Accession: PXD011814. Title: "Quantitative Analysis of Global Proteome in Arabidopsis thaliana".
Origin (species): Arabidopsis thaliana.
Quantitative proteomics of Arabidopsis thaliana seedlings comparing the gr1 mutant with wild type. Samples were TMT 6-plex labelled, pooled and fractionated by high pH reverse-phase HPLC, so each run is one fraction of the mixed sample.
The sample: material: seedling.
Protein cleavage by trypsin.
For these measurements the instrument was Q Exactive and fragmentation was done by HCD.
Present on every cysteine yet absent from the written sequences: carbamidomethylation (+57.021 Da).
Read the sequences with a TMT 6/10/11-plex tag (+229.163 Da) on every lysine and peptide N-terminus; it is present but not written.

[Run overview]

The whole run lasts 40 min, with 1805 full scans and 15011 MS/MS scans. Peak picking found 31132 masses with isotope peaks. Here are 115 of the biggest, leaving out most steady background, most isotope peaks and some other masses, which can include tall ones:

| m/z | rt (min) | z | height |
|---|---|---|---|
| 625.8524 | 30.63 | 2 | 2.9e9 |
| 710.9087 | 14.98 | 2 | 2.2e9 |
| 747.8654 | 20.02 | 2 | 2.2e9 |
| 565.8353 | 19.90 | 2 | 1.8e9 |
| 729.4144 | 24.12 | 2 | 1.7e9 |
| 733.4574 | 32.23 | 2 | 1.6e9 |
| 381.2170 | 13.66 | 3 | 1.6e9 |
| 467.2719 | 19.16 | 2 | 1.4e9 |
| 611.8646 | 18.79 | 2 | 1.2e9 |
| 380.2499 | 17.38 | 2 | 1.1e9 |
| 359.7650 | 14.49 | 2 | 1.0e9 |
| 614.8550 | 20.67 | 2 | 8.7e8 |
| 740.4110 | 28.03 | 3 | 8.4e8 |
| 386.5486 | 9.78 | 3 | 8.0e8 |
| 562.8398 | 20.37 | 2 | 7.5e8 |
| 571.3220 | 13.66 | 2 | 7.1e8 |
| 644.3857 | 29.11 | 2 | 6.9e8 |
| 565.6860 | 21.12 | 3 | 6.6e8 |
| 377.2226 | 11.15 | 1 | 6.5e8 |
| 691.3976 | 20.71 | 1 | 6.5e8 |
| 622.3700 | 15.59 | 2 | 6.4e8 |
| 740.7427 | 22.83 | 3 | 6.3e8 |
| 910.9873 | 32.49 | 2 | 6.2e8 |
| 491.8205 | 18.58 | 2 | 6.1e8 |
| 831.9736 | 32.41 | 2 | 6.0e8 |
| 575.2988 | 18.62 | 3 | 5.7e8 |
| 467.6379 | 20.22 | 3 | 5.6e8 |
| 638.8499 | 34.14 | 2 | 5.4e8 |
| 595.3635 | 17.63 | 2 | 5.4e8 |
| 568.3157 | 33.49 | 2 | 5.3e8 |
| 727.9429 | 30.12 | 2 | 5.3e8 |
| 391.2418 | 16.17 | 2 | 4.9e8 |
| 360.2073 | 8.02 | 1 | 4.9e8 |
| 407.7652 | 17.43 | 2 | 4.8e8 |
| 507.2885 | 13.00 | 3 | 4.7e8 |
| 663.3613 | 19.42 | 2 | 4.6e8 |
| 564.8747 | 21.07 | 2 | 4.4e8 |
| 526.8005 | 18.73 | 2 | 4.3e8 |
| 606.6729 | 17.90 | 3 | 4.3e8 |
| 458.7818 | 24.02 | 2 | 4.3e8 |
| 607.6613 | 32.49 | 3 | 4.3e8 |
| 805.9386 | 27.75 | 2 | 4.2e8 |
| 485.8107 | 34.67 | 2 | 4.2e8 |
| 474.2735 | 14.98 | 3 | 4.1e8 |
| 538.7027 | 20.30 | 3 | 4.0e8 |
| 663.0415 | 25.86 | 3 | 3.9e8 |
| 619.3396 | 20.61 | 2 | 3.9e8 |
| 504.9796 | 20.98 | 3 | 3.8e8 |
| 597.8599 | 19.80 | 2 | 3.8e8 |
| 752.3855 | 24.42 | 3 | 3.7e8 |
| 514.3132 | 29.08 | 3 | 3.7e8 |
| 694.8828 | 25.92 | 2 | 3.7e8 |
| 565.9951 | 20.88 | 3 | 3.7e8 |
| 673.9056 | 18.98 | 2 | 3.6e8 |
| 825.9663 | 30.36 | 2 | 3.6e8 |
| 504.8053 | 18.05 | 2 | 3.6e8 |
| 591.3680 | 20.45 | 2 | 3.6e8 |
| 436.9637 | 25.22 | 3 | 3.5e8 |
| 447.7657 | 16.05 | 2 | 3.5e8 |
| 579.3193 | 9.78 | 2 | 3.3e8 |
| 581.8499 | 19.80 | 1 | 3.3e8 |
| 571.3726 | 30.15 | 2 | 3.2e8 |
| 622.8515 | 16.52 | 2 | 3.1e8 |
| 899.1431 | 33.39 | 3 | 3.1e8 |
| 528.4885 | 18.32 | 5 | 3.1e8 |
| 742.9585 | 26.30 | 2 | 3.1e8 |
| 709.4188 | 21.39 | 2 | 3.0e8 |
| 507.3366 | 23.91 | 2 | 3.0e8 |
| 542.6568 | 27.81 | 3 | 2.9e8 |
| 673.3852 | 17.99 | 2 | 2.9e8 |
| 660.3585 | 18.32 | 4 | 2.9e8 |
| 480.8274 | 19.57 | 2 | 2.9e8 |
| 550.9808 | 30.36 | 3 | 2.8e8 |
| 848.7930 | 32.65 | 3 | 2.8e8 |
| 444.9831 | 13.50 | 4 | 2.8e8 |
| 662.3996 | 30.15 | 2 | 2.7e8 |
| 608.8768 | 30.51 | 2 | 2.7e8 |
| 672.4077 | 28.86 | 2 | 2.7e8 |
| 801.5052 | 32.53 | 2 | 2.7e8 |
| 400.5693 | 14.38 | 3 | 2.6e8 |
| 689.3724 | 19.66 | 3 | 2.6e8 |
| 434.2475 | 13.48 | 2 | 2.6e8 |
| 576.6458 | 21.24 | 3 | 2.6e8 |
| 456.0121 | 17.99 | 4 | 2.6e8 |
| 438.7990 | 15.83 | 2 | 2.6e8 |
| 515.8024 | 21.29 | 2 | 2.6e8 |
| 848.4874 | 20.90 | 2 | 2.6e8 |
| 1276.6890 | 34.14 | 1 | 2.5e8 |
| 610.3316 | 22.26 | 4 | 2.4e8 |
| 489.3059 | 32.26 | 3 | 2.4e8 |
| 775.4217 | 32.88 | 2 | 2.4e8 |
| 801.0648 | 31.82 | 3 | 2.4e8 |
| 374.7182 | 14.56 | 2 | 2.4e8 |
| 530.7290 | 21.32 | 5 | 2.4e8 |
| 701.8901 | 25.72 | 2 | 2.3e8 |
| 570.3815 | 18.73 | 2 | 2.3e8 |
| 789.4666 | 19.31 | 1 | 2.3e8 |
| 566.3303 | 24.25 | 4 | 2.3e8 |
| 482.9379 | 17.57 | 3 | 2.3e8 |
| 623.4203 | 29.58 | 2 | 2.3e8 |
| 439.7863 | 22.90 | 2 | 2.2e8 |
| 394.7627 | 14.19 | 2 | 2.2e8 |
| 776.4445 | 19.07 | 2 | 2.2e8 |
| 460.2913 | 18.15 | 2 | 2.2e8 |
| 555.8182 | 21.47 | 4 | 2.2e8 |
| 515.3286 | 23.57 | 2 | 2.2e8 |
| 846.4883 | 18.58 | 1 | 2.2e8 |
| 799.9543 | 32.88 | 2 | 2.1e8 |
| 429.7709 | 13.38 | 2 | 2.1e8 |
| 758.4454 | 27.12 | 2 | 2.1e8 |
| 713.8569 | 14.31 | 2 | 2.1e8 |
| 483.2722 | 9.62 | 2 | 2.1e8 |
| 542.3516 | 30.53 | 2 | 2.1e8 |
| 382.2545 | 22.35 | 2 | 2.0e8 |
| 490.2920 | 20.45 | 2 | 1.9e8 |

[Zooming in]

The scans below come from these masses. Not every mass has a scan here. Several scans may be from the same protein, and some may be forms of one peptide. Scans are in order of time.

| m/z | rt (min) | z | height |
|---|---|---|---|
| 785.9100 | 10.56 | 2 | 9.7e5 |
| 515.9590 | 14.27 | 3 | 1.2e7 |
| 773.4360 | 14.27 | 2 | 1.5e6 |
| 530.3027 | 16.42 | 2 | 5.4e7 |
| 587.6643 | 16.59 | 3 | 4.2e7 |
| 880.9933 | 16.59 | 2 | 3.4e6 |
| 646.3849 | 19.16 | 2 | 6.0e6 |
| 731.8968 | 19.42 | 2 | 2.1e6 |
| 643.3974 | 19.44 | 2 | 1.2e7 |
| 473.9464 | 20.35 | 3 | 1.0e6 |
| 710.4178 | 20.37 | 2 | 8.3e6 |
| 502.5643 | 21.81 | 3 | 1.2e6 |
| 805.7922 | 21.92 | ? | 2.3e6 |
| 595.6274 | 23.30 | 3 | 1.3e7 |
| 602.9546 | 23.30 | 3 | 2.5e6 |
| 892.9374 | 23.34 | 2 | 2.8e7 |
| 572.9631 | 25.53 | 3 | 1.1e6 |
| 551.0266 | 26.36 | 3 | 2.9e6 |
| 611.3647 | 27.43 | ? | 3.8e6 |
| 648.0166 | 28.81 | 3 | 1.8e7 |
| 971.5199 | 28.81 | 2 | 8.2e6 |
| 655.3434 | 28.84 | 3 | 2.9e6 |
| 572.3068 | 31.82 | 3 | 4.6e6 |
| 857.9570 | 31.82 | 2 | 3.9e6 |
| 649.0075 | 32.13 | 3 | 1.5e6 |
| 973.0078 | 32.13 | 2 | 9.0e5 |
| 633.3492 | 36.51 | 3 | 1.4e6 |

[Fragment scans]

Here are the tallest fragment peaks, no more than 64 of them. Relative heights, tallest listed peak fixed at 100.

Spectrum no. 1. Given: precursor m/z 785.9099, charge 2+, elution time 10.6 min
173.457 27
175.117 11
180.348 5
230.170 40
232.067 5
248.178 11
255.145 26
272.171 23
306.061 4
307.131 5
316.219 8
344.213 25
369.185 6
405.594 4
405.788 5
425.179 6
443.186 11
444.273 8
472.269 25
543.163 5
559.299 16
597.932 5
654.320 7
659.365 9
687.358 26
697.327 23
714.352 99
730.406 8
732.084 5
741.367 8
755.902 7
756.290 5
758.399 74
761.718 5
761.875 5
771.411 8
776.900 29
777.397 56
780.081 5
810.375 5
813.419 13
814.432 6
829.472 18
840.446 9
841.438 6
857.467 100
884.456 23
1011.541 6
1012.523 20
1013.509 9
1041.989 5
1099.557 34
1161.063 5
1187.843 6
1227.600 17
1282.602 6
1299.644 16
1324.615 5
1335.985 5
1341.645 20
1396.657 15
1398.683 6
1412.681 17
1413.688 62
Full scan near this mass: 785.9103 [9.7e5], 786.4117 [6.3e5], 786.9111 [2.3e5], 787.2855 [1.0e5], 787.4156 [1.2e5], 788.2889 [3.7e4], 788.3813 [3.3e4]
Best hit: NQSQAVPGSSNPR
Assignment confidence: 99%
Peak labels: 857.467 [b6]; 714.352 [y7]; 758.399 [b5]; 777.397 [precursor-NH3(2+)]; 230.170 [cleaved tag]; 1099.557 [y11]; 776.900 [precursor-H2O(2+)]; 255.145 [y2-NH3]; 687.358 [b4]; 344.213 [b1]; 472.269 [b2]; 697.327 [y7-NH3]; 272.171 [y2]; 884.456 [y9]; 1012.523 [y10]; 829.472 [a6]; 1227.600 [y12]; 559.299 [b3]; 1299.644 [b11]; 813.419 [y8]; 443.186 [internal-PGSSN]; 175.117 [y1]; 659.365 [a4]; 840.446 [b6-NH3]; 316.219 [a1]; 730.406 [a5]; 444.273 [a2]; 741.367 [b5-NH3]; 1011.541 [b8]; 369.185 [y3-NH3]

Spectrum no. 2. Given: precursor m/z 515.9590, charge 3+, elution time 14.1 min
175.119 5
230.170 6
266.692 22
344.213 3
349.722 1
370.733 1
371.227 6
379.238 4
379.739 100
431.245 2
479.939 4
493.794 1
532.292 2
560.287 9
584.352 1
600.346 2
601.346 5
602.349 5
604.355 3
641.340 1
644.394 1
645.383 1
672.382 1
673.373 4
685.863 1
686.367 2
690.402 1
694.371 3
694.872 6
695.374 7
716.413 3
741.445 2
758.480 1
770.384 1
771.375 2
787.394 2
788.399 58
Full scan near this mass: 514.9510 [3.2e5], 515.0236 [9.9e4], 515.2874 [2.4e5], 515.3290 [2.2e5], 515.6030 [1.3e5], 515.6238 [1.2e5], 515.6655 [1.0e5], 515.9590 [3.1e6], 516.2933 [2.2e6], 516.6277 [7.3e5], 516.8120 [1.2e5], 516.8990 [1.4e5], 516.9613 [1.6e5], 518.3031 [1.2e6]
Best hit: NSELDPEKR
Assignment confidence: 99%
Peak labels: 379.739 [y4(2+)]; 788.399 [b5]; 266.692 [y2(2+)]; 560.287 [b3]; 230.170 [cleaved tag]; 371.227 [y4-NH3(2+)]; 175.119 [y1]; 673.373 [b4]; 344.213 [b1]; 771.375 [b5-NH3]; 431.245 [b2]; 532.292 [a3]; 741.445 [y4-NH3]; 370.733 [y4-H2O(2+)]; 644.394 [y3-NH3]; 493.794 [y6(2+)]; 770.384 [b5-H2O]

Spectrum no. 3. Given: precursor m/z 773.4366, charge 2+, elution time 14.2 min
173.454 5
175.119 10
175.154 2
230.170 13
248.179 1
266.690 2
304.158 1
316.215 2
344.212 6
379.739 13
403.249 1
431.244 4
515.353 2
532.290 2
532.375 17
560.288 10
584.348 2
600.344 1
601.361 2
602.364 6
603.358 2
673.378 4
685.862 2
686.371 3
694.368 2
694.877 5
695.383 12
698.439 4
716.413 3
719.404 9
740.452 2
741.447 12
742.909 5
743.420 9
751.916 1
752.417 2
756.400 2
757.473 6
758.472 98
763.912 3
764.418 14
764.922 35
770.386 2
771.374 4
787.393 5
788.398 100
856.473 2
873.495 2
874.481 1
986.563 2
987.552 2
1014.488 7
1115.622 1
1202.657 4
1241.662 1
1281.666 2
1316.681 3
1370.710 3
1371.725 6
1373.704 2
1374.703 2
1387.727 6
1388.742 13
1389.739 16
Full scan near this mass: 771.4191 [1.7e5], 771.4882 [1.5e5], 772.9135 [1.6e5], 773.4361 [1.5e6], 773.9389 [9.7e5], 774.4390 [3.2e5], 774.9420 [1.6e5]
Same neutral mass as scan 2, at another charge and at about the same time. Recurring here: scan 2's b1, b2, b3, b5, y1 and y4(2+).
Best hit: NSELDPEKR
Assignment confidence: 99%
Peak labels: 788.398 [b5]; 758.472 [y4]; 764.922 [precursor-NH3(2+)]; 532.375 [y2]; 379.739 [y4(2+)]; 230.170 [cleaved tag]; 741.447 [y4-NH3]; 175.119 [y1]; 560.288 [b3]; 1014.488 [b7]; 344.212 [b1]; 771.374 [b5-NH3]; 1202.657 [y8]; 431.244 [b2]; 686.371 [b8(2+)]; 770.386 [b5-H2O]; 873.495 [y5]; 856.473 [y5-NH3]; 515.353 [y2-NH3]; 316.215 [a1]; 532.290 [a3]; 403.249 [a2]; 1115.622 [y7]

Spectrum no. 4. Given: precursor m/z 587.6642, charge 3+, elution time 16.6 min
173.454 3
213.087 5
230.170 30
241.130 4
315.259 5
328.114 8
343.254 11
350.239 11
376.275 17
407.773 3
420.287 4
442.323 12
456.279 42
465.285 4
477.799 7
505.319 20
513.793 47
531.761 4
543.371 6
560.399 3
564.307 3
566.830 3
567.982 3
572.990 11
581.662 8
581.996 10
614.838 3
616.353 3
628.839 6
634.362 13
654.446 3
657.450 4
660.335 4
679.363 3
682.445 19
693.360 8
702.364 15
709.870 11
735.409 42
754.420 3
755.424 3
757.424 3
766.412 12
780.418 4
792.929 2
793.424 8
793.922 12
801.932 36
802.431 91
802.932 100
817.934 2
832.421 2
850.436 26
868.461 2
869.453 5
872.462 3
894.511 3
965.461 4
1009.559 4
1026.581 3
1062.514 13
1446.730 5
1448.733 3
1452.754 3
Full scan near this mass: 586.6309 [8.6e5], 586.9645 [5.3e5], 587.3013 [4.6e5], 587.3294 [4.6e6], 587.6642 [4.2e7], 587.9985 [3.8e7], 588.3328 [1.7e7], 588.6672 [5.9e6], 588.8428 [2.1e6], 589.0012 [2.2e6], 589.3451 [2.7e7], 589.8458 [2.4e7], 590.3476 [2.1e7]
Best hit: LVTRPDDTEEK
Assignment confidence: 99%
Peak labels: 513.793 [b7(2+)]; 735.409 [y4]; 456.279 [b6(2+)]; 230.170 [cleaved tag]; 850.436 [y5]; 505.319 [y2]; 682.445 [b4-NH3]; 376.275 [y1]; 634.362 [y3]; 1062.514 [y7]; 442.323 [b2]; 343.254 [b1]; 350.239 [b4(2+)]; 709.870 [y10(2+)]; 581.996 [precursor-H2O(3+) iso1]; 693.360 [b10(2+)]; 581.662 [precursor-H2O(3+)]; 328.114 [internal-PDD]; 628.839 [b9(2+)]; 543.371 [b3]; 315.259 [a1]; 213.087 [internal-PD]; 531.761 [y7(2+)]; 660.335 [y9(2+)]; 965.461 [y6]; 1009.559 [b7-NH3]; 616.353 [y3-H2O]; 1026.581 [b7]; 832.421 [y5-H2O]

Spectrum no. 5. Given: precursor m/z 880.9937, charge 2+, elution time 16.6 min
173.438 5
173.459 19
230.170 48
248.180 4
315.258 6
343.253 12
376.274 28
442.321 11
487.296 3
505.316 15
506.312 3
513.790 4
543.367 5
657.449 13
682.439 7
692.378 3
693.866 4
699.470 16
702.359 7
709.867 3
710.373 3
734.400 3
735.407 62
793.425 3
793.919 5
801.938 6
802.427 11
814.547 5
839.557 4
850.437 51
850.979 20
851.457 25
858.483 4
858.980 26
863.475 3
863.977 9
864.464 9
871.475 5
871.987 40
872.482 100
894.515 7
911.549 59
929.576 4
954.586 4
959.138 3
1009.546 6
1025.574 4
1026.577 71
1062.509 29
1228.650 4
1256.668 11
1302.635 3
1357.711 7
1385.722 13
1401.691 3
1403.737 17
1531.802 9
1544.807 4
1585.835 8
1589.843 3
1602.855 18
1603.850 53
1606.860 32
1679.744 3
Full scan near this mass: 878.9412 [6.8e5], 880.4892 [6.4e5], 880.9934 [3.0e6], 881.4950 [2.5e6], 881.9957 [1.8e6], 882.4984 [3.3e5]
The same neutral mass as scan 4, in a different charge state and at about the same time. Shared peaks include that scan's b7, b7(2+), y1, y2, y4, y5, y7 and y10(2+).
Best hit: LVTRPDDTEEK
Assignment confidence: 99%
Peak labels: 872.482 [precursor-NH3(2+)]; 1026.577 [b7]; 735.407 [y4]; 911.549 [b6]; 850.437 [y5]; 230.170 [cleaved tag]; 871.987 [precursor-H2O(2+)]; 1062.509 [y7]; 376.274 [y1]; 699.470 [b4]; 505.316 [y2]; 1385.722 [b10]; 343.253 [b1]; 1256.668 [b9]; 442.321 [b2]; 894.515 [b6-NH3]; 682.439 [b4-NH3]; 1357.711 [a10]; 1009.546 [b7-NH3]; 315.258 [a1]; 543.367 [b3]; 513.790 [b7(2+)]; 1401.691 [y10-NH3]; 710.373 [y10(2+) iso1]; 709.867 [y10(2+)]; 1302.635 [y9-NH3]

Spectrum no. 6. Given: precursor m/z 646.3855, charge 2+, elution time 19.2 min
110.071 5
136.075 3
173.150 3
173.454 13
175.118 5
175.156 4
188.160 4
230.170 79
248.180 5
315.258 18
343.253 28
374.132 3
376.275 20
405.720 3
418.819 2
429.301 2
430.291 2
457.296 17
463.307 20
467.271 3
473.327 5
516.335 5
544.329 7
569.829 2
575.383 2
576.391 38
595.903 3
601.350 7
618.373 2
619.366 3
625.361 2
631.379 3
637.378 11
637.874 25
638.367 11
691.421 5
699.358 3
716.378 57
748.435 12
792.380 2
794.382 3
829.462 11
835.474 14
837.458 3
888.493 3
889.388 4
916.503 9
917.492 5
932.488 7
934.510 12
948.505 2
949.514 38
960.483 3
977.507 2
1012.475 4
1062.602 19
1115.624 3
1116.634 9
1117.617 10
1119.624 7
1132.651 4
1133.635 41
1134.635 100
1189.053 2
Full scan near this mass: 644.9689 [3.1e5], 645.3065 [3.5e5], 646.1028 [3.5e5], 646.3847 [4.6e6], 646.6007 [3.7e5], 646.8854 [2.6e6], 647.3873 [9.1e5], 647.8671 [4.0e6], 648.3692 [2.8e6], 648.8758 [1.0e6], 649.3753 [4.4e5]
Best hit: LNSGDISK
Assignment confidence: 99%
Peak labels: 230.170 [cleaved tag]; 716.378 [b5]; 949.514 [y7]; 576.391 [y3]; 343.253 [b1]; 637.874 [precursor-NH3(2+)]; 463.307 [y2]; 376.275 [y1]; 315.258 [a1]; 457.296 [b2]; 835.474 [y6]; 748.435 [y5]; 637.378 [precursor-H2O(2+)]; 829.462 [b6]; 601.350 [b4]; 932.488 [y7-NH3]; 544.329 [b3]; 691.421 [y4]; 516.335 [a3]; 374.132 [internal-NSGD]; 429.301 [a2]

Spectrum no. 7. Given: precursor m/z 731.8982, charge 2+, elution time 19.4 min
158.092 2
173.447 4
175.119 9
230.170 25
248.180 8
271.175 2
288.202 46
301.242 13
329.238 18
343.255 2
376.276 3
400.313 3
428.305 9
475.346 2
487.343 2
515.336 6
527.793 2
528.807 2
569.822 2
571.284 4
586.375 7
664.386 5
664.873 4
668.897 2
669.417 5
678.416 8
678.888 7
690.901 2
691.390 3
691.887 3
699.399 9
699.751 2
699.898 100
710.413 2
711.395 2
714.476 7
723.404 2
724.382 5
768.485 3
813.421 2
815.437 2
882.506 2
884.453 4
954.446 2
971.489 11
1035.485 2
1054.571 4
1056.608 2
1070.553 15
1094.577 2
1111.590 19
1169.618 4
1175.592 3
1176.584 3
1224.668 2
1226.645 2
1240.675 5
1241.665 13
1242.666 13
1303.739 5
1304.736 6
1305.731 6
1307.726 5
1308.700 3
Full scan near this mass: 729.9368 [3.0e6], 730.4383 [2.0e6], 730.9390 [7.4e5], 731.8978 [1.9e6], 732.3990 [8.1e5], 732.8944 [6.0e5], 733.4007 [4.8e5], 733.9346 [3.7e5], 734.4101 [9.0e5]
Best hit: VVSAM[Oxidation]VNNDLR
Assignment confidence: 99%
Peak labels: 699.898 [precursor-CH4SO(2+)]; 288.202 [y2]; 230.170 [cleaved tag]; 1111.590 [b9-CH4SO]; 329.238 [b1]; 1070.553 [y10-CH4SO]; 301.242 [a1]; 971.489 [y9-CH4SO]; 175.119 [y1]; 428.305 [b2]; 586.375 [b4]; 515.336 [b3]; 884.453 [y8-CH4SO]; 400.313 [a2]; 768.485 [b6-CH4SO]; 1175.592 [b9]; 1224.668 [b10-CH4SO]; 813.421 [y7-CH4SO]; 487.343 [a3]; 158.092 [y1-NH3]; 271.175 [y2-NH3]; 1035.485 [y9]

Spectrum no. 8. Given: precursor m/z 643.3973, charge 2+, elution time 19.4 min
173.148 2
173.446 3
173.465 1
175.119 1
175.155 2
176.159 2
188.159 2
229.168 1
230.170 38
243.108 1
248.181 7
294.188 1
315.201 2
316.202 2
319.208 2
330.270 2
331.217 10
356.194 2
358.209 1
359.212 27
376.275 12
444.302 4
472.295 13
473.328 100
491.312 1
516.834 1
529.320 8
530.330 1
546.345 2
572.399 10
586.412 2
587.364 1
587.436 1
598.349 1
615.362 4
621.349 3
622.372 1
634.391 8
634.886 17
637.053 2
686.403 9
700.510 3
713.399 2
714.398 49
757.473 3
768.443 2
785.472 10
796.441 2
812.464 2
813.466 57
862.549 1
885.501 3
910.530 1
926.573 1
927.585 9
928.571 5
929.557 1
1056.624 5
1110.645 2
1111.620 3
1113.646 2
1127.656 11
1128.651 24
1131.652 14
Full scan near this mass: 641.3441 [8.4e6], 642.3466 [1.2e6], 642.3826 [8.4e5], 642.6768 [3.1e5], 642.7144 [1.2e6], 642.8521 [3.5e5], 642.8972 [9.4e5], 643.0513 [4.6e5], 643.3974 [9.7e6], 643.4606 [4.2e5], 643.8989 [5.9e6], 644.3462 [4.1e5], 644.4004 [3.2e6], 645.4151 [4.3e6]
Best hit: ELGNAVPK
Assignment confidence: 98%
Peak labels: 473.328 [y2]; 813.466 [b6]; 714.398 [b5]; 230.170 [cleaved tag]; 359.212 [b1]; 634.886 [precursor-NH3(2+)]; 472.295 [b2]; 376.275 [y1]; 785.472 [a6]; 331.217 [a1]; 572.399 [y3]; 927.585 [y7]; 686.403 [a5]; 634.391 [precursor-H2O(2+)]; 529.320 [b3]; 444.302 [a2]; 757.473 [y5]; 356.194 [internal-LGNA]; 796.441 [b6-NH3]; 243.108 [internal-GNA]; 910.530 [b7]

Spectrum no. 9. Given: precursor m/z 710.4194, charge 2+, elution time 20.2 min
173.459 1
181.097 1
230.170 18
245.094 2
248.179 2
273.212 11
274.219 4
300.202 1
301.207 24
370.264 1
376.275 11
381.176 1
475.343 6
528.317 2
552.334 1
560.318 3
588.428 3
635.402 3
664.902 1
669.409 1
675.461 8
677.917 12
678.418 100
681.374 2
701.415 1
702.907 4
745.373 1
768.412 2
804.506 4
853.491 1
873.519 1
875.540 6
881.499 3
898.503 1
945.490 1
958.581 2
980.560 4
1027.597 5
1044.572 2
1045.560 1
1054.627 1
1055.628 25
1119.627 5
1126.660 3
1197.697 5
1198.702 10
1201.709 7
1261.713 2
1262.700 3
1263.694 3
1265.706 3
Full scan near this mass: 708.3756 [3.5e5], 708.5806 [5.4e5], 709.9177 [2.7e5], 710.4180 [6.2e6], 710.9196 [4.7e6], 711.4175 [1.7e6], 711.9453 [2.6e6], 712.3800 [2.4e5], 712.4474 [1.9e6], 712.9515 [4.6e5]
Best hit: APM[Oxidation]AESLVK
Assignment confidence: 99%
Peak labels: 678.418 [precursor-CH4SO(2+)]; 1055.628 [y8-CH4SO]; 301.207 [b1]; 230.170 [cleaved tag]; 376.275 [y1]; 273.212 [a1]; 675.461 [y4]; 475.343 [y2]; 875.540 [y6]; 1119.627 [y8]; 804.506 [y5]; 980.560 [b8-CH4SO]; 588.428 [y3]; 560.318 [y8(2+)]; 528.317 [y8-CH4SO(2+)]; 768.412 [b6-CH4SO]; 681.374 [b5-CH4SO]; 958.581 [y7-CH4SO]; 701.415 [precursor-H2O(2+)]; 945.490 [b7]; 370.264 [a2]; 745.373 [b5]; 552.334 [b4-CH4SO]

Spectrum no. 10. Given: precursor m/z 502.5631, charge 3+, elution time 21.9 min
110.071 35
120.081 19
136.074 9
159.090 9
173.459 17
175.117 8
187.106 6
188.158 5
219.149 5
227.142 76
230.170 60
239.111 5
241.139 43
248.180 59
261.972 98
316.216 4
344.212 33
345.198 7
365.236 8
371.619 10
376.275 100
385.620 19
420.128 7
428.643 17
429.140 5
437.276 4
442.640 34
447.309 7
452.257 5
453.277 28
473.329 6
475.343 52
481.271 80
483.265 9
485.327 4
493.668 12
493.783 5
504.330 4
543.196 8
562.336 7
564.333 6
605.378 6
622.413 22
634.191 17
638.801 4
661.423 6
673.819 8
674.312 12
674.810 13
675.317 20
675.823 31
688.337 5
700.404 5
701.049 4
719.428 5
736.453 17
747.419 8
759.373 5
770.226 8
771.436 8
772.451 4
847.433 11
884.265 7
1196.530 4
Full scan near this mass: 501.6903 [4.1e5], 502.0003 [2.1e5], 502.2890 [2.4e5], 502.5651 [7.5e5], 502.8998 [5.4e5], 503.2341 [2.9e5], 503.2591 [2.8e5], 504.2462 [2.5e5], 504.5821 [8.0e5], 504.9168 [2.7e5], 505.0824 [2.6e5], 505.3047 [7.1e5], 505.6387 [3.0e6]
Best hit: no peptide assigned

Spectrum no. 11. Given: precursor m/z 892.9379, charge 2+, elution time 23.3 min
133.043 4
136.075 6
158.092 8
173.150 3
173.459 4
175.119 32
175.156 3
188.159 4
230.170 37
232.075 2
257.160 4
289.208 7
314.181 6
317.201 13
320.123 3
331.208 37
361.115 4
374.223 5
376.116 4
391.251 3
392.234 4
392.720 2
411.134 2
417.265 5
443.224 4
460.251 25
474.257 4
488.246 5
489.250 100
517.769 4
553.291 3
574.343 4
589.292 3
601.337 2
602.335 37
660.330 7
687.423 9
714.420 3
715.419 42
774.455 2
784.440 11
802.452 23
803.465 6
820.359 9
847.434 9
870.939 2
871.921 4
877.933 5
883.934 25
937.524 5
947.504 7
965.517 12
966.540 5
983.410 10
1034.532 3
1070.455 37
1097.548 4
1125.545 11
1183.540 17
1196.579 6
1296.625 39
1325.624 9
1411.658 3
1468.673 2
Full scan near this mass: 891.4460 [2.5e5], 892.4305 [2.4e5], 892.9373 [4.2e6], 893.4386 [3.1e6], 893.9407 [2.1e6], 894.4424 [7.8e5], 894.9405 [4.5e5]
Best hit: SGDLISYCAEEGVR
Assignment confidence: 99%
Peak labels: 489.250 [b3]; 715.419 [b5]; 1296.625 [y11]; 1070.455 [y9]; 602.335 [b4]; 331.208 [y3]; 230.170 [cleaved tag]; 175.119 [y1]; 883.934 [precursor-H2O(2+)]; 460.251 [y4]; 802.452 [b6]; 1183.540 [y10]; 317.201 [b1]; 965.517 [b7]; 784.440 [b6-H2O]; 1125.545 [b8]; 820.359 [y7]; 1325.624 [b10]; 687.423 [a5]; 158.092 [y1-NH3]; 289.208 [a1]; 660.330 [y6]; 947.504 [b7-H2O]; 1196.579 [b9]; 136.075 [imm Y]; 314.181 [y3-NH3]; 937.524 [a7]; 374.223 [b2]; 443.224 [y4-NH3]; 574.343 [a4]; 361.115 [internal-CAE]; 1097.548 [a8]; 133.043 [imm C(cam)]; 257.160 [y2-NH3]; 589.292 [y5]; 1411.658 [y12]; 774.455 [a6]; 232.075 [internal-CA]; 1468.673 [y13]; 411.134 [internal-SYC]

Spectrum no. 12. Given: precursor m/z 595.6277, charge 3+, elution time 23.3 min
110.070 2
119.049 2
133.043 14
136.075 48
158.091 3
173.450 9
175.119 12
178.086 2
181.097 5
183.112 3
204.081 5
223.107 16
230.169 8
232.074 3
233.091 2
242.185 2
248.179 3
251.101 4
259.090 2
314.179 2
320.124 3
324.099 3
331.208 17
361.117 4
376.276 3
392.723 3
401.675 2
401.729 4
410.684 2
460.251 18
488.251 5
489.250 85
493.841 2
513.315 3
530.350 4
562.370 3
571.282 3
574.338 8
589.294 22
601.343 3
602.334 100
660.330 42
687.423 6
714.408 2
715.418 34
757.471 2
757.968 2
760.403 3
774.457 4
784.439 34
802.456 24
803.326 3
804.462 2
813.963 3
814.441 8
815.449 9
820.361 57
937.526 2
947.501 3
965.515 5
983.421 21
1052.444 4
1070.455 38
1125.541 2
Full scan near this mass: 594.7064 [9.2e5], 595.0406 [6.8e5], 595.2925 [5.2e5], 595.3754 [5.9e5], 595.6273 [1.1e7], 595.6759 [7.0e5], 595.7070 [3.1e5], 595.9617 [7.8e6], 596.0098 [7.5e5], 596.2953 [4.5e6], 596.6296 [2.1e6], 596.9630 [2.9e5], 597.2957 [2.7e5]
The same neutral mass as scan 11, at another charge and at about the same time. Recurring here: scan 11's b8, y1, y3, y4, y5, y6, y7 and y9.
Best hit: SGDLISYCAEEGVR
Assignment confidence: 99%
Peak labels: 602.334 [b4]; 489.250 [b3]; 820.361 [y7]; 136.075 [imm Y]; 660.330 [y6]; 1070.455 [y9]; 784.439 [b6-H2O]; 715.418 [b5]; 802.456 [b6]; 589.294 [y5]; 983.421 [y8]; 460.251 [y4]; 331.208 [y3]; 223.107 [internal-SY-CO]; 133.043 [imm C(cam)]; 175.119 [y1]; 230.169 [cleaved tag]; 574.338 [a4]; 687.423 [a5]; 204.081 [internal-CA-CO]; 965.515 [b7]; 1052.444 [y9-H2O]; 361.117 [internal-CAE]; 774.457 [a6]; 251.101 [internal-SY]; 158.091 [y1-NH3]; 947.501 [b7-H2O]; 324.099 [internal-YC]; 232.074 [internal-CA]; 571.282 [y5-H2O]; 410.684 [y7(2+)]; 1125.541 [b8]; 233.091 [internal-SY-H2O]; 314.179 [y3-NH3]; 401.675 [y7-H2O(2+)]; 259.090 [internal-EE]

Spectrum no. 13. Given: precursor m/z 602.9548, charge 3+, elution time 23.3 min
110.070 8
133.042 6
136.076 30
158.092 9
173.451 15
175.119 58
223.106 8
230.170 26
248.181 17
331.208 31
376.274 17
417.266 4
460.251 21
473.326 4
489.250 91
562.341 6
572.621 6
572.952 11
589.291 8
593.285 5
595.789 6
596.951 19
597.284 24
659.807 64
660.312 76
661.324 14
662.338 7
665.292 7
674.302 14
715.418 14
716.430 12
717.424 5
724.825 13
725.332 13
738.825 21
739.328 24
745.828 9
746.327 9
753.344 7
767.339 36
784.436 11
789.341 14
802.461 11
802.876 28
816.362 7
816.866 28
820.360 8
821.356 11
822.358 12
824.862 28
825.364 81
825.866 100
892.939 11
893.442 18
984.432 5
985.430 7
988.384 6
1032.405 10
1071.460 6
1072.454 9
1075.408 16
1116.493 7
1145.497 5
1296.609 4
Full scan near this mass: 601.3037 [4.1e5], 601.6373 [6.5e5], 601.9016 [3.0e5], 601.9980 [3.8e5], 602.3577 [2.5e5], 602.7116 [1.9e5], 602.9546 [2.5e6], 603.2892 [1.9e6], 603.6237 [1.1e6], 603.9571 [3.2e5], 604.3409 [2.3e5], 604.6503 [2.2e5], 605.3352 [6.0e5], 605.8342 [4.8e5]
Best hit: unknown

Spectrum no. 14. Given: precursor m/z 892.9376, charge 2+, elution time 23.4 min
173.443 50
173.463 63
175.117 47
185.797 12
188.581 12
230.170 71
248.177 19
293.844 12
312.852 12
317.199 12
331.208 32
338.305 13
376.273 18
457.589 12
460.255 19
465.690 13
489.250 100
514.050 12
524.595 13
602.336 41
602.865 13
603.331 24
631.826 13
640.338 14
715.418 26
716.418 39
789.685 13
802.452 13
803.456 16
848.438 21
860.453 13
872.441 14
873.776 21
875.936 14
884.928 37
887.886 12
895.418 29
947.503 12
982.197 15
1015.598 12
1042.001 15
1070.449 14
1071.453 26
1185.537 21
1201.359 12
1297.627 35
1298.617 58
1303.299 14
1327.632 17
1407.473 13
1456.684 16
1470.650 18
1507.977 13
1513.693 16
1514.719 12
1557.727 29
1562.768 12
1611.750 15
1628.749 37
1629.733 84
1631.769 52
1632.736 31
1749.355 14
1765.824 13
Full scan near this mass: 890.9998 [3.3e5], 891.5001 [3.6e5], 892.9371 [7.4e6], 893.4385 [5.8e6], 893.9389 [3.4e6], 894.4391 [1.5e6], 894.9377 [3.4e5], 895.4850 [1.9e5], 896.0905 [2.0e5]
Same precursor as scan 11 and at about the same time. Shared peaks include that scan's b3, b4, b5, b6, y1, y3, y4 and y9.
Best hit: SGDLISYCAEEGVR
Assignment confidence: 99%
Peak labels: 489.250 [b3]; 230.170 [cleaved tag]; 175.117 [y1]; 602.336 [b4]; 331.208 [y3]; 715.418 [b5]; 460.255 [y4]; 1070.449 [y9]; 802.452 [b6]; 317.199 [b1]; 947.503 [b7-H2O]

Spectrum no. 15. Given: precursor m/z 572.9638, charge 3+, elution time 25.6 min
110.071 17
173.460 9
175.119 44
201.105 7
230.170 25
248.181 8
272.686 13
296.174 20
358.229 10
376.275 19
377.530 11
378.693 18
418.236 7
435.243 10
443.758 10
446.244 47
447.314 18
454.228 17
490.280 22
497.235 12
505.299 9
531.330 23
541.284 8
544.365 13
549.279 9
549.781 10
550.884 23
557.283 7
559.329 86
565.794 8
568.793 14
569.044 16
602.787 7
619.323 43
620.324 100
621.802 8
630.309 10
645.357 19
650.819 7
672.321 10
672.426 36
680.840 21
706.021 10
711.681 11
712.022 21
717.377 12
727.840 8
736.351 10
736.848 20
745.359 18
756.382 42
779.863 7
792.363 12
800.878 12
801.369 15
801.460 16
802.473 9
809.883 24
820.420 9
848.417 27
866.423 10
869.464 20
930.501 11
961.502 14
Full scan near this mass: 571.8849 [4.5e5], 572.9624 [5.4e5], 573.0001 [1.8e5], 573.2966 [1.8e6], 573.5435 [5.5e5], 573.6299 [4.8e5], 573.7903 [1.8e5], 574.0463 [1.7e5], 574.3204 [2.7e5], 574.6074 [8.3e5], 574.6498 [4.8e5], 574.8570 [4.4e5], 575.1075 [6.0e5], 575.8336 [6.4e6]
Best hit: QFDPMLHEAIMR
Assignment confidence: 99%
Peak labels: 620.324 [b3]; 175.119 [y1]; 619.323 [y5]; 756.382 [y6]; 848.417 [b5]; 230.170 [cleaved tag]; 490.280 [y4]; 869.464 [y7]; 378.693 [y6(2+)]; 110.071 [imm H]; 961.502 [b6]; 717.377 [b4]; 358.229 [b1]; 549.781 [b7(2+)]; 549.279 [y9(2+)]; 505.299 [b2]; 820.420 [a5]

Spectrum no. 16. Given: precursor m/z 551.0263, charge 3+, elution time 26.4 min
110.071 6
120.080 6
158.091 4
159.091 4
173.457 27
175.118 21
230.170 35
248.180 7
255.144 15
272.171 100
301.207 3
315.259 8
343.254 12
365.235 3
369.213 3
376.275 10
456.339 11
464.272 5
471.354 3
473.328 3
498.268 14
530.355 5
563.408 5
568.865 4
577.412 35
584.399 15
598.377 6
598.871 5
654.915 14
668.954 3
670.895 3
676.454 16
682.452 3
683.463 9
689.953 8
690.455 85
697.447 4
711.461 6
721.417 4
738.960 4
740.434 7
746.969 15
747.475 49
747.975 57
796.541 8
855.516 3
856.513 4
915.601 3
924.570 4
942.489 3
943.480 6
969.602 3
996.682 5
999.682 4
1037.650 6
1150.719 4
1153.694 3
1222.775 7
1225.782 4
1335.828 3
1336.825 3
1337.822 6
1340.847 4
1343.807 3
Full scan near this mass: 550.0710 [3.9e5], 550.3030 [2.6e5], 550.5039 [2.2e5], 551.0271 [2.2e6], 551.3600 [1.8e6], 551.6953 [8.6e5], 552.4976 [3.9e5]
Best hit: LLQVLKPEPR
Assignment confidence: 99%
Peak labels: 272.171 [y2]; 690.455 [b8(2+)]; 230.170 [cleaved tag]; 577.412 [b6(2+)]; 175.118 [y1]; 255.144 [y2-NH3]; 584.399 [b3]; 654.915 [y9(2+)]; 498.268 [y4]; 343.254 [b1]; 456.339 [b2]; 683.463 [b4]; 315.259 [a1]; 796.541 [b5]; 598.377 [y8(2+)]; 697.447 [internal-LKPE]; 158.091 [y1-NH3]; 855.516 [y5]

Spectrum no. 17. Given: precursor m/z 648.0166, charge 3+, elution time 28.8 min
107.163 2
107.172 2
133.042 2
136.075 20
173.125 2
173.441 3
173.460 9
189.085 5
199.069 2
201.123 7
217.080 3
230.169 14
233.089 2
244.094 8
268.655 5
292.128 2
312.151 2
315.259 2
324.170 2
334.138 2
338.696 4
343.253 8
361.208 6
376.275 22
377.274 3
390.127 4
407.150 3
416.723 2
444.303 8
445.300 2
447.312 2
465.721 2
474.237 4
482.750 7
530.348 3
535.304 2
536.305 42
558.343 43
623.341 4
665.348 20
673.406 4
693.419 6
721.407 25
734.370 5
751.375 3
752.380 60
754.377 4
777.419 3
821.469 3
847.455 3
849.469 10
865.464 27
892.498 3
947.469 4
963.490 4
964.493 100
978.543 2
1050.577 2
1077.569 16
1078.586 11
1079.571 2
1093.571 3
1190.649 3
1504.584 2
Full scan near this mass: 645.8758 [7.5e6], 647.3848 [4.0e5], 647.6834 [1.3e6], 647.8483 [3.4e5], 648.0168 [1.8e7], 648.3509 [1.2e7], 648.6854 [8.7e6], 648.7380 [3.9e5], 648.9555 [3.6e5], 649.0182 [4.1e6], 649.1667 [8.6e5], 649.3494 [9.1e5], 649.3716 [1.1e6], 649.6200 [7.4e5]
Best hit: LTNYQDILSECK
Assignment confidence: 99%
Peak labels: 964.493 [b6]; 752.380 [y4]; 558.343 [b3]; 536.305 [y2]; 865.464 [y5]; 721.407 [b4]; 376.275 [y1]; 665.348 [y3]; 136.075 [imm Y]; 1077.569 [b7]; 230.169 [cleaved tag]; 849.469 [b5]; 343.253 [b1]; 444.303 [b2]; 244.094 [internal-QD]; 201.123 [internal-LS]; 268.655 [y2(2+)]; 734.370 [y4-H2O]; 189.085 [internal-SE-CO]; 947.469 [b6-NH3]; 217.080 [internal-SE]; 821.469 [a5]; 847.455 [y5-H2O]; 530.348 [a3]; 1190.649 [b8]; 1093.571 [y7]; 324.170 [y3-H2O(2+)]; 133.042 [imm C(cam)]; 978.543 [y6]; 315.259 [a1]; 199.069 [internal-SE-H2O]; 292.128 [internal-YQ]

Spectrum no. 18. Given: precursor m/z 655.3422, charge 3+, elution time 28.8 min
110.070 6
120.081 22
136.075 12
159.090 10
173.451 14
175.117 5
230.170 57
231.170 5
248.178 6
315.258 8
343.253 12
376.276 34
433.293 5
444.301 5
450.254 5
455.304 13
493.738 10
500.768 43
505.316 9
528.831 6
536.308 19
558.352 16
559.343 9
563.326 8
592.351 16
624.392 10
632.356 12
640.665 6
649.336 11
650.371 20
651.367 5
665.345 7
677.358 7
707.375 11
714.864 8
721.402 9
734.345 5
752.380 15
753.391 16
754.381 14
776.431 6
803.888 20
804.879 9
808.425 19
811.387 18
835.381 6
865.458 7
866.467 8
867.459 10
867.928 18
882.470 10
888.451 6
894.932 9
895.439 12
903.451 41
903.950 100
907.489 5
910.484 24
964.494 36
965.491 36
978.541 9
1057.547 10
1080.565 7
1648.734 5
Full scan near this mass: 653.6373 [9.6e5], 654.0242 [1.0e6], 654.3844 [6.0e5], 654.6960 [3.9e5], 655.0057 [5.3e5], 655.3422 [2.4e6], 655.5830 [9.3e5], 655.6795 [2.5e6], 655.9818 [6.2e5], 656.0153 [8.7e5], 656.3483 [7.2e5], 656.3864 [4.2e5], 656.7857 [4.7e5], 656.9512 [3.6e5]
Against scan 17, the neutral mass is about 21.98 Da heavier. Shared peaks include that scan's b3, b4, y1, y2, y3, y4, y5 and y6.
Best hit: LTNYQDILSECK and a sodium ion in place of a proton (+21.982 Da), position not fixed by the fragments
Assignment confidence: 90%
Peak labels: 230.170 [cleaved tag]; 376.276 [y1]; 536.308 [y2]; 811.387 [y11(2+)]; 558.352 [b3]; 752.380 [y4]; 136.075 [imm Y]; 343.253 [b1]; 649.336 [precursor-H2O(3+)]; 721.402 [b4]; 978.541 [y6]; 866.467 [y5 iso1]; 315.258 [a1]; 865.458 [y5]; 665.345 [y3]; 444.301 [b2]

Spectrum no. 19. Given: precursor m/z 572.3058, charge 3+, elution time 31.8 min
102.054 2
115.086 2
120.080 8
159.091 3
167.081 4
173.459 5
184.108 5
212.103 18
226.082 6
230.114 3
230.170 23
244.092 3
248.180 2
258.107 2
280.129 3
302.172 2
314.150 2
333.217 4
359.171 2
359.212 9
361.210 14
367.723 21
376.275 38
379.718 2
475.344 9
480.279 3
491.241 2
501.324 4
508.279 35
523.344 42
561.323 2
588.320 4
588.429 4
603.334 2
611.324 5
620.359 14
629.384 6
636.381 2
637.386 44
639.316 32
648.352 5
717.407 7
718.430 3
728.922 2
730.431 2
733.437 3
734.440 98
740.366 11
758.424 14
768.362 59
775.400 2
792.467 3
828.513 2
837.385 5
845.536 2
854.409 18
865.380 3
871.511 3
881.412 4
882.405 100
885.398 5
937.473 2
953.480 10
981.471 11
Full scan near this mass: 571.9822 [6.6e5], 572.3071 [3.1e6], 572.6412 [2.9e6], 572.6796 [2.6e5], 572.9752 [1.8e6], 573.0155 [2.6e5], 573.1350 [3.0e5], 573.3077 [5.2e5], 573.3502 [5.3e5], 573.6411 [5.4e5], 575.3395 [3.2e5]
Best hit: MFMENVPNFK
Assignment confidence: 99%
Peak labels: 882.405 [b5]; 734.440 [y4]; 768.362 [b4]; 637.386 [y3]; 523.344 [y2]; 376.275 [y1]; 508.279 [b2]; 639.316 [b3]; 230.170 [cleaved tag]; 367.723 [y4(2+)]; 212.103 [internal-PN]; 854.409 [a5]; 361.210 [b1]; 620.359 [y3-NH3]; 981.471 [b6]; 740.366 [a4]; 953.480 [a6]; 359.212 [y4-NH3(2+)]; 120.080 [imm F]; 717.407 [y4-NH3]; 226.082 [internal-EN-H2O]; 611.324 [a3]; 184.108 [internal-PN-CO]; 333.217 [a1]; 480.279 [a2]; 244.092 [internal-EN]; 865.380 [b5-NH3]; 102.054 [imm E]; 359.171 [internal-PNF]
Probable co-eluting peptide: LSAQELQELVK, 3+, precursor 572.68. Ions: 475.344 [y2]; 501.324 [b3]; 588.429 [y3]; 629.384 [b4]; 758.424 [b5]; 871.511 [b6]

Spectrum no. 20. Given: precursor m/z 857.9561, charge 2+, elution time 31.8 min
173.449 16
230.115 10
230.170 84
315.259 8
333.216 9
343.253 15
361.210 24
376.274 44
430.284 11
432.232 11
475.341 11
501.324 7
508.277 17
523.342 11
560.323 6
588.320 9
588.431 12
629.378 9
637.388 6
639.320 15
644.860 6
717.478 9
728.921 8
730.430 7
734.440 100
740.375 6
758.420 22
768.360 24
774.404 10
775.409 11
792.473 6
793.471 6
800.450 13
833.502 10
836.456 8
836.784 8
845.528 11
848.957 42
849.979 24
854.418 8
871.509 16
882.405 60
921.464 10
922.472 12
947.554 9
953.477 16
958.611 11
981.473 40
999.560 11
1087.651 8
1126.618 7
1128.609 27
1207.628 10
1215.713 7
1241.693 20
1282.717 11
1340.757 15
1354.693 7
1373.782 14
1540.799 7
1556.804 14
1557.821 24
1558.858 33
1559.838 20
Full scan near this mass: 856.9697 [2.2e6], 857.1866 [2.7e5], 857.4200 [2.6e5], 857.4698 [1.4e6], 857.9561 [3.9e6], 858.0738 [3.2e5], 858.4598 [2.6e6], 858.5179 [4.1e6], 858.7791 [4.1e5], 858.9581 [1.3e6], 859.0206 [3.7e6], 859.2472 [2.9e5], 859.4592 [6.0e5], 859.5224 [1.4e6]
Same neutral mass as scan 19, at another charge and at about the same time. The peaks in common include scan 19's b3, b4, b5, b6, y1, y2, y3 and y4.
Best hit: MFMENVPNFK
Assignment confidence: 99%
Peak labels: 734.440 [y4]; 230.170 [cleaved tag]; 882.405 [b5]; 376.274 [y1]; 848.957 [precursor-H2O(2+)]; 981.473 [b6]; 361.210 [b1]; 768.360 [b4]; 508.277 [b2]; 953.477 [a6]; 639.320 [b3]; 523.342 [y2]; 1207.628 [y8]; 833.502 [y5]; 333.216 [a1]; 947.554 [y6]; 1354.693 [y9]; 637.388 [y3]
Probable co-eluting peptide: LSAQELQELVK, 2+, precursor 858.52. Ions: 430.284 [b2]; 475.341 [y2]; 501.324 [b3]; 629.378 [b4]; 758.420 [b5]; 845.528 [y5]; 871.509 [b6]; 958.611 [y6]; 999.560 [b7]; 1087.651 [y7]; 1128.609 [b8]; 1215.713 [y8]; 1241.693 [b9]; 1340.757 [b10]; 1373.782 [y10]

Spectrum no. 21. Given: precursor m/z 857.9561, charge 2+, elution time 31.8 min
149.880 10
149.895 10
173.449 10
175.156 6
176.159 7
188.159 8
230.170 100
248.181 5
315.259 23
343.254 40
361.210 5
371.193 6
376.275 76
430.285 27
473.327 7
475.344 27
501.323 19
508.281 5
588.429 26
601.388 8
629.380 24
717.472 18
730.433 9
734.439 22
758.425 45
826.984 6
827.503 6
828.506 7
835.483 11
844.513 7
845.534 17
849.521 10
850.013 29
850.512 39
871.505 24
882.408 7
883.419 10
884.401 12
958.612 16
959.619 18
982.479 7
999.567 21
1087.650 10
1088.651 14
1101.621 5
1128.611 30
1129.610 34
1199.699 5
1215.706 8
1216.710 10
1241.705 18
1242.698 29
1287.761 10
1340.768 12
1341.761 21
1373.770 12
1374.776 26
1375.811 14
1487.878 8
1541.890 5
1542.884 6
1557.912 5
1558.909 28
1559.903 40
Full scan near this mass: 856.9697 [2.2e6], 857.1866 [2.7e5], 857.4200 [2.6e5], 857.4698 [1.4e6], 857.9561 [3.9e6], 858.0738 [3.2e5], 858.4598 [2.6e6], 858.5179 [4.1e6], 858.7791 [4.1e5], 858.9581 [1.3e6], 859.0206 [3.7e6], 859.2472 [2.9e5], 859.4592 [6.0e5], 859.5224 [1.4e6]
The same precursor as scan 20 and at about the same time. The peaks in common include that scan's b1, b2, b5, y1 and y4.
Best hit: MFMENVPNFK
Assignment confidence: 90%
Peak labels: 230.170 [cleaved tag]; 376.275 [y1]; 734.439 [y4]; 882.408 [b5]; 508.281 [b2]; 361.210 [b1]
Probable co-eluting peptide: LSAQELQELVK, 2+, precursor 858.52. Ions: 430.285 [b2]; 475.344 [y2]; 501.323 [b3]; 588.429 [y3]; 629.380 [b4]; 717.472 [y4]; 758.425 [b5]; 845.534 [y5]; 871.505 [b6]; 958.612 [y6]; 999.567 [b7]; 1087.650 [y7]; 1128.611 [b8]; 1215.706 [y8]; 1340.768 [b10]

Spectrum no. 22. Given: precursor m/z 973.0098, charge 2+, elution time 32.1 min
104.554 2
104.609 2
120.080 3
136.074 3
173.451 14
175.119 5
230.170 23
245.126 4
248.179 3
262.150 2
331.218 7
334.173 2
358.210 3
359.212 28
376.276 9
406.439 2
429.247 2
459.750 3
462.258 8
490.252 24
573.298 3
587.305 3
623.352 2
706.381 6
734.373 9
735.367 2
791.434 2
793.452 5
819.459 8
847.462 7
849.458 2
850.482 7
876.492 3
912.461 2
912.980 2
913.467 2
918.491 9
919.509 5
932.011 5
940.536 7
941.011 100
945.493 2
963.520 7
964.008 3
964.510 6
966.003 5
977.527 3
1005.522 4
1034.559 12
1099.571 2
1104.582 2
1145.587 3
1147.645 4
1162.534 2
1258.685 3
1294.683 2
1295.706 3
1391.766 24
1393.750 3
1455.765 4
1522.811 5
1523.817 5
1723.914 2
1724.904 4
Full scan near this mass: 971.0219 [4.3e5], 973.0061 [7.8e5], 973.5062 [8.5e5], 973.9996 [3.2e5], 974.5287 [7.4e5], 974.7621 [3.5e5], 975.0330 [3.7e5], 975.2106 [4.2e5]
Best hit: EMPFIASM[Oxidation]GIYVVSR
Assignment confidence: 99%
Peak labels: 941.011 [precursor-CH4SO(2+)]; 359.212 [b1]; 1391.766 [y13-CH4SO]; 490.252 [b2]; 230.170 [cleaved tag]; 1034.559 [y10-CH4SO]; 734.373 [b4]; 918.491 [b6]; 462.258 [a2]; 819.459 [a5]; 331.218 [a1]; 963.520 [y9-CH4SO]; 847.462 [b5]; 706.381 [a4]; 175.119 [y1]; 1523.817 [y14-CH4SO iso1]; 1522.811 [y14-CH4SO]; 793.452 [y7]; 245.126 [y2-NH3]; 1147.645 [y11-CH4SO]; 1005.522 [b7]; 1455.765 [y13]; 358.210 [internal-PFI]; 136.074 [imm Y]; 876.492 [y8-CH4SO]; 1145.587 [b9-CH4SO]; 587.305 [b3]; 120.080 [imm F]; 977.527 [a7]; 964.008 [precursor-H2O(2+)]; 262.150 [y2]; 429.247 [internal-PFIA]; 623.352 [y5]; 334.173 [internal-GIY]

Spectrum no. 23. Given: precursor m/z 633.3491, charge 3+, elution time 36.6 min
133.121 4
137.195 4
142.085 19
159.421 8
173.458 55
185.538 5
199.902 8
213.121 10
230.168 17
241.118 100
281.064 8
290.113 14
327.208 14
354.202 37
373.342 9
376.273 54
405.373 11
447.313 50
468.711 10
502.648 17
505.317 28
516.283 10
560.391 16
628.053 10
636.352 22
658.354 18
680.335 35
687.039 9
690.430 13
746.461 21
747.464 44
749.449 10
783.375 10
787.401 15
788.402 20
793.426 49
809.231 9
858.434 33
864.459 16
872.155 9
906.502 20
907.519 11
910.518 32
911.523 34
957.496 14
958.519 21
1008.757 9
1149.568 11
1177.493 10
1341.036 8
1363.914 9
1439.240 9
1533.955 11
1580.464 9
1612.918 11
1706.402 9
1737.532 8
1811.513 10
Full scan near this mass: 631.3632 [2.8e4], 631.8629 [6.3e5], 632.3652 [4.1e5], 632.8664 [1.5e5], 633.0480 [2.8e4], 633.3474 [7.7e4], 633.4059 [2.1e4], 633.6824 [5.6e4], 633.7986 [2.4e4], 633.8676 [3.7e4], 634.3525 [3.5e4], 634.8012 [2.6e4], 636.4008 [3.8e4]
Best hit: SYAELLQDLMEK
Assignment confidence: 98%
Peak labels: 376.273 [y1]; 793.426 [b5]; 680.335 [b4]; 505.317 [y2]; 636.352 [y3]; 906.502 [b6]; 230.168 [cleaved tag]; 864.459 [y5]; 1149.568 [b8]; 749.449 [y4]

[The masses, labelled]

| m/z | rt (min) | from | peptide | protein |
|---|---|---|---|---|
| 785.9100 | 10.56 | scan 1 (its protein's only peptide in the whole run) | NQSQAVPGSSNPR | CKL3 (rests on one peptide) |
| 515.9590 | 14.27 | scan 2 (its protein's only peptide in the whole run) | NSELDPEKR | LHCB4.3 (rests on one peptide) |
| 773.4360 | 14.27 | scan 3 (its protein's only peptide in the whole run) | NSELDPEKR | LHCB4.3 (rests on one peptide) |
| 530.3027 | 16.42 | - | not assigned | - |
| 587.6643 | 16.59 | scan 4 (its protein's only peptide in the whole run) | LVTRPDDTEEK | At5g35170 (rests on one peptide) |
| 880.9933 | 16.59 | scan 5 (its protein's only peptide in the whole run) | LVTRPDDTEEK | At5g35170 (rests on one peptide) |
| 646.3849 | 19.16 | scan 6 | LNSGDISK | SEC31B |
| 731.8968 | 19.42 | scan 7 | VVSAM[Oxidation]VNNDLR | SEC31B |
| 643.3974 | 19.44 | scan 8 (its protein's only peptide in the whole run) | ELGNAVPK | FAHD1 (rests on one peptide) |
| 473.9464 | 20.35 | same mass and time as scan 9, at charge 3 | APM[Oxidation]AESLVK | ALDH11A3 |
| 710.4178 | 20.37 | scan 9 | APM[Oxidation]AESLVK | ALDH11A3 |
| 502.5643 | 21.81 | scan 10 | not assigned | - |
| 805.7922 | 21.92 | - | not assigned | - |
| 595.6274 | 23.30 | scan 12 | SGDLISYCAEEGVR | ALDH11A3 |
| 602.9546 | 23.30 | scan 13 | not assigned | - |
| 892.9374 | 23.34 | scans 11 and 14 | SGDLISYCAEEGVR | ALDH11A3 |
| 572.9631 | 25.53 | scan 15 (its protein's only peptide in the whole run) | QFDPMLHEAIMR | GrpE protein homolog (Q9XQC7) (rests on one peptide) |
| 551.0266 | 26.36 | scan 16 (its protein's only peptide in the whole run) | LLQVLKPEPR | HLB1 (rests on one peptide) |
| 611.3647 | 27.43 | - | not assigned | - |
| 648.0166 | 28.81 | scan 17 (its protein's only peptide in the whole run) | LTNYQDILSECK | Uncharacterized GPI-anchored protein At5g19230-like domain-containing protein (A0A178WIR6) (rests on one peptide) |
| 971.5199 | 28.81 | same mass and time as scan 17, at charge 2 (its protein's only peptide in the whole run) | LTNYQDILSECK | Uncharacterized GPI-anchored protein At5g19230-like domain-containing protein (A0A178WIR6) (rests on one peptide) |
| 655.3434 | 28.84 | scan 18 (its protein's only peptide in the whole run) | LTNYQDILSECK, carrying a sodium ion in place of a proton (+21.982 Da) at an undetermined site | Uncharacterized GPI-anchored protein At5g19230-like domain-containing protein (A0A178WIR6) (rests on one peptide) |
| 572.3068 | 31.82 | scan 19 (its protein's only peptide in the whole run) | MFMENVPNFK | RFNR1 (rests on one peptide) |
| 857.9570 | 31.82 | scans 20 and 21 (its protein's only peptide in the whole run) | MFMENVPNFK | RFNR1 (rests on one peptide) |
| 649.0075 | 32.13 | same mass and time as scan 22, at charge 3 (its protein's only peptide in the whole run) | EMPFIASM[Oxidation]GIYVVSR | APS1 (rests on one peptide) |
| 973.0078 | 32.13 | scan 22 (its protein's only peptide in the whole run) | EMPFIASM[Oxidation]GIYVVSR | APS1 (rests on one peptide) |
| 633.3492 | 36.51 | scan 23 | SYAELLQDLMEK | SEC31B |

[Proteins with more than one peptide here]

- Scans 6, 7 and 23: 3 peptides of Protein transport protein SEC31 homolog B (SEC31B, Q8L611). These scans cover residues 623-633, 709-720 and 1042-1049 of its 1104 residues.
- Scans 9, 11, 12 and 14: 2 peptides of NADP-dependent glyceraldehyde-3-phosphate dehydrogenase (ALDH11A3, Q1WIQ6). These scans cover residues 93-101 and 117-130 of its 496 residues.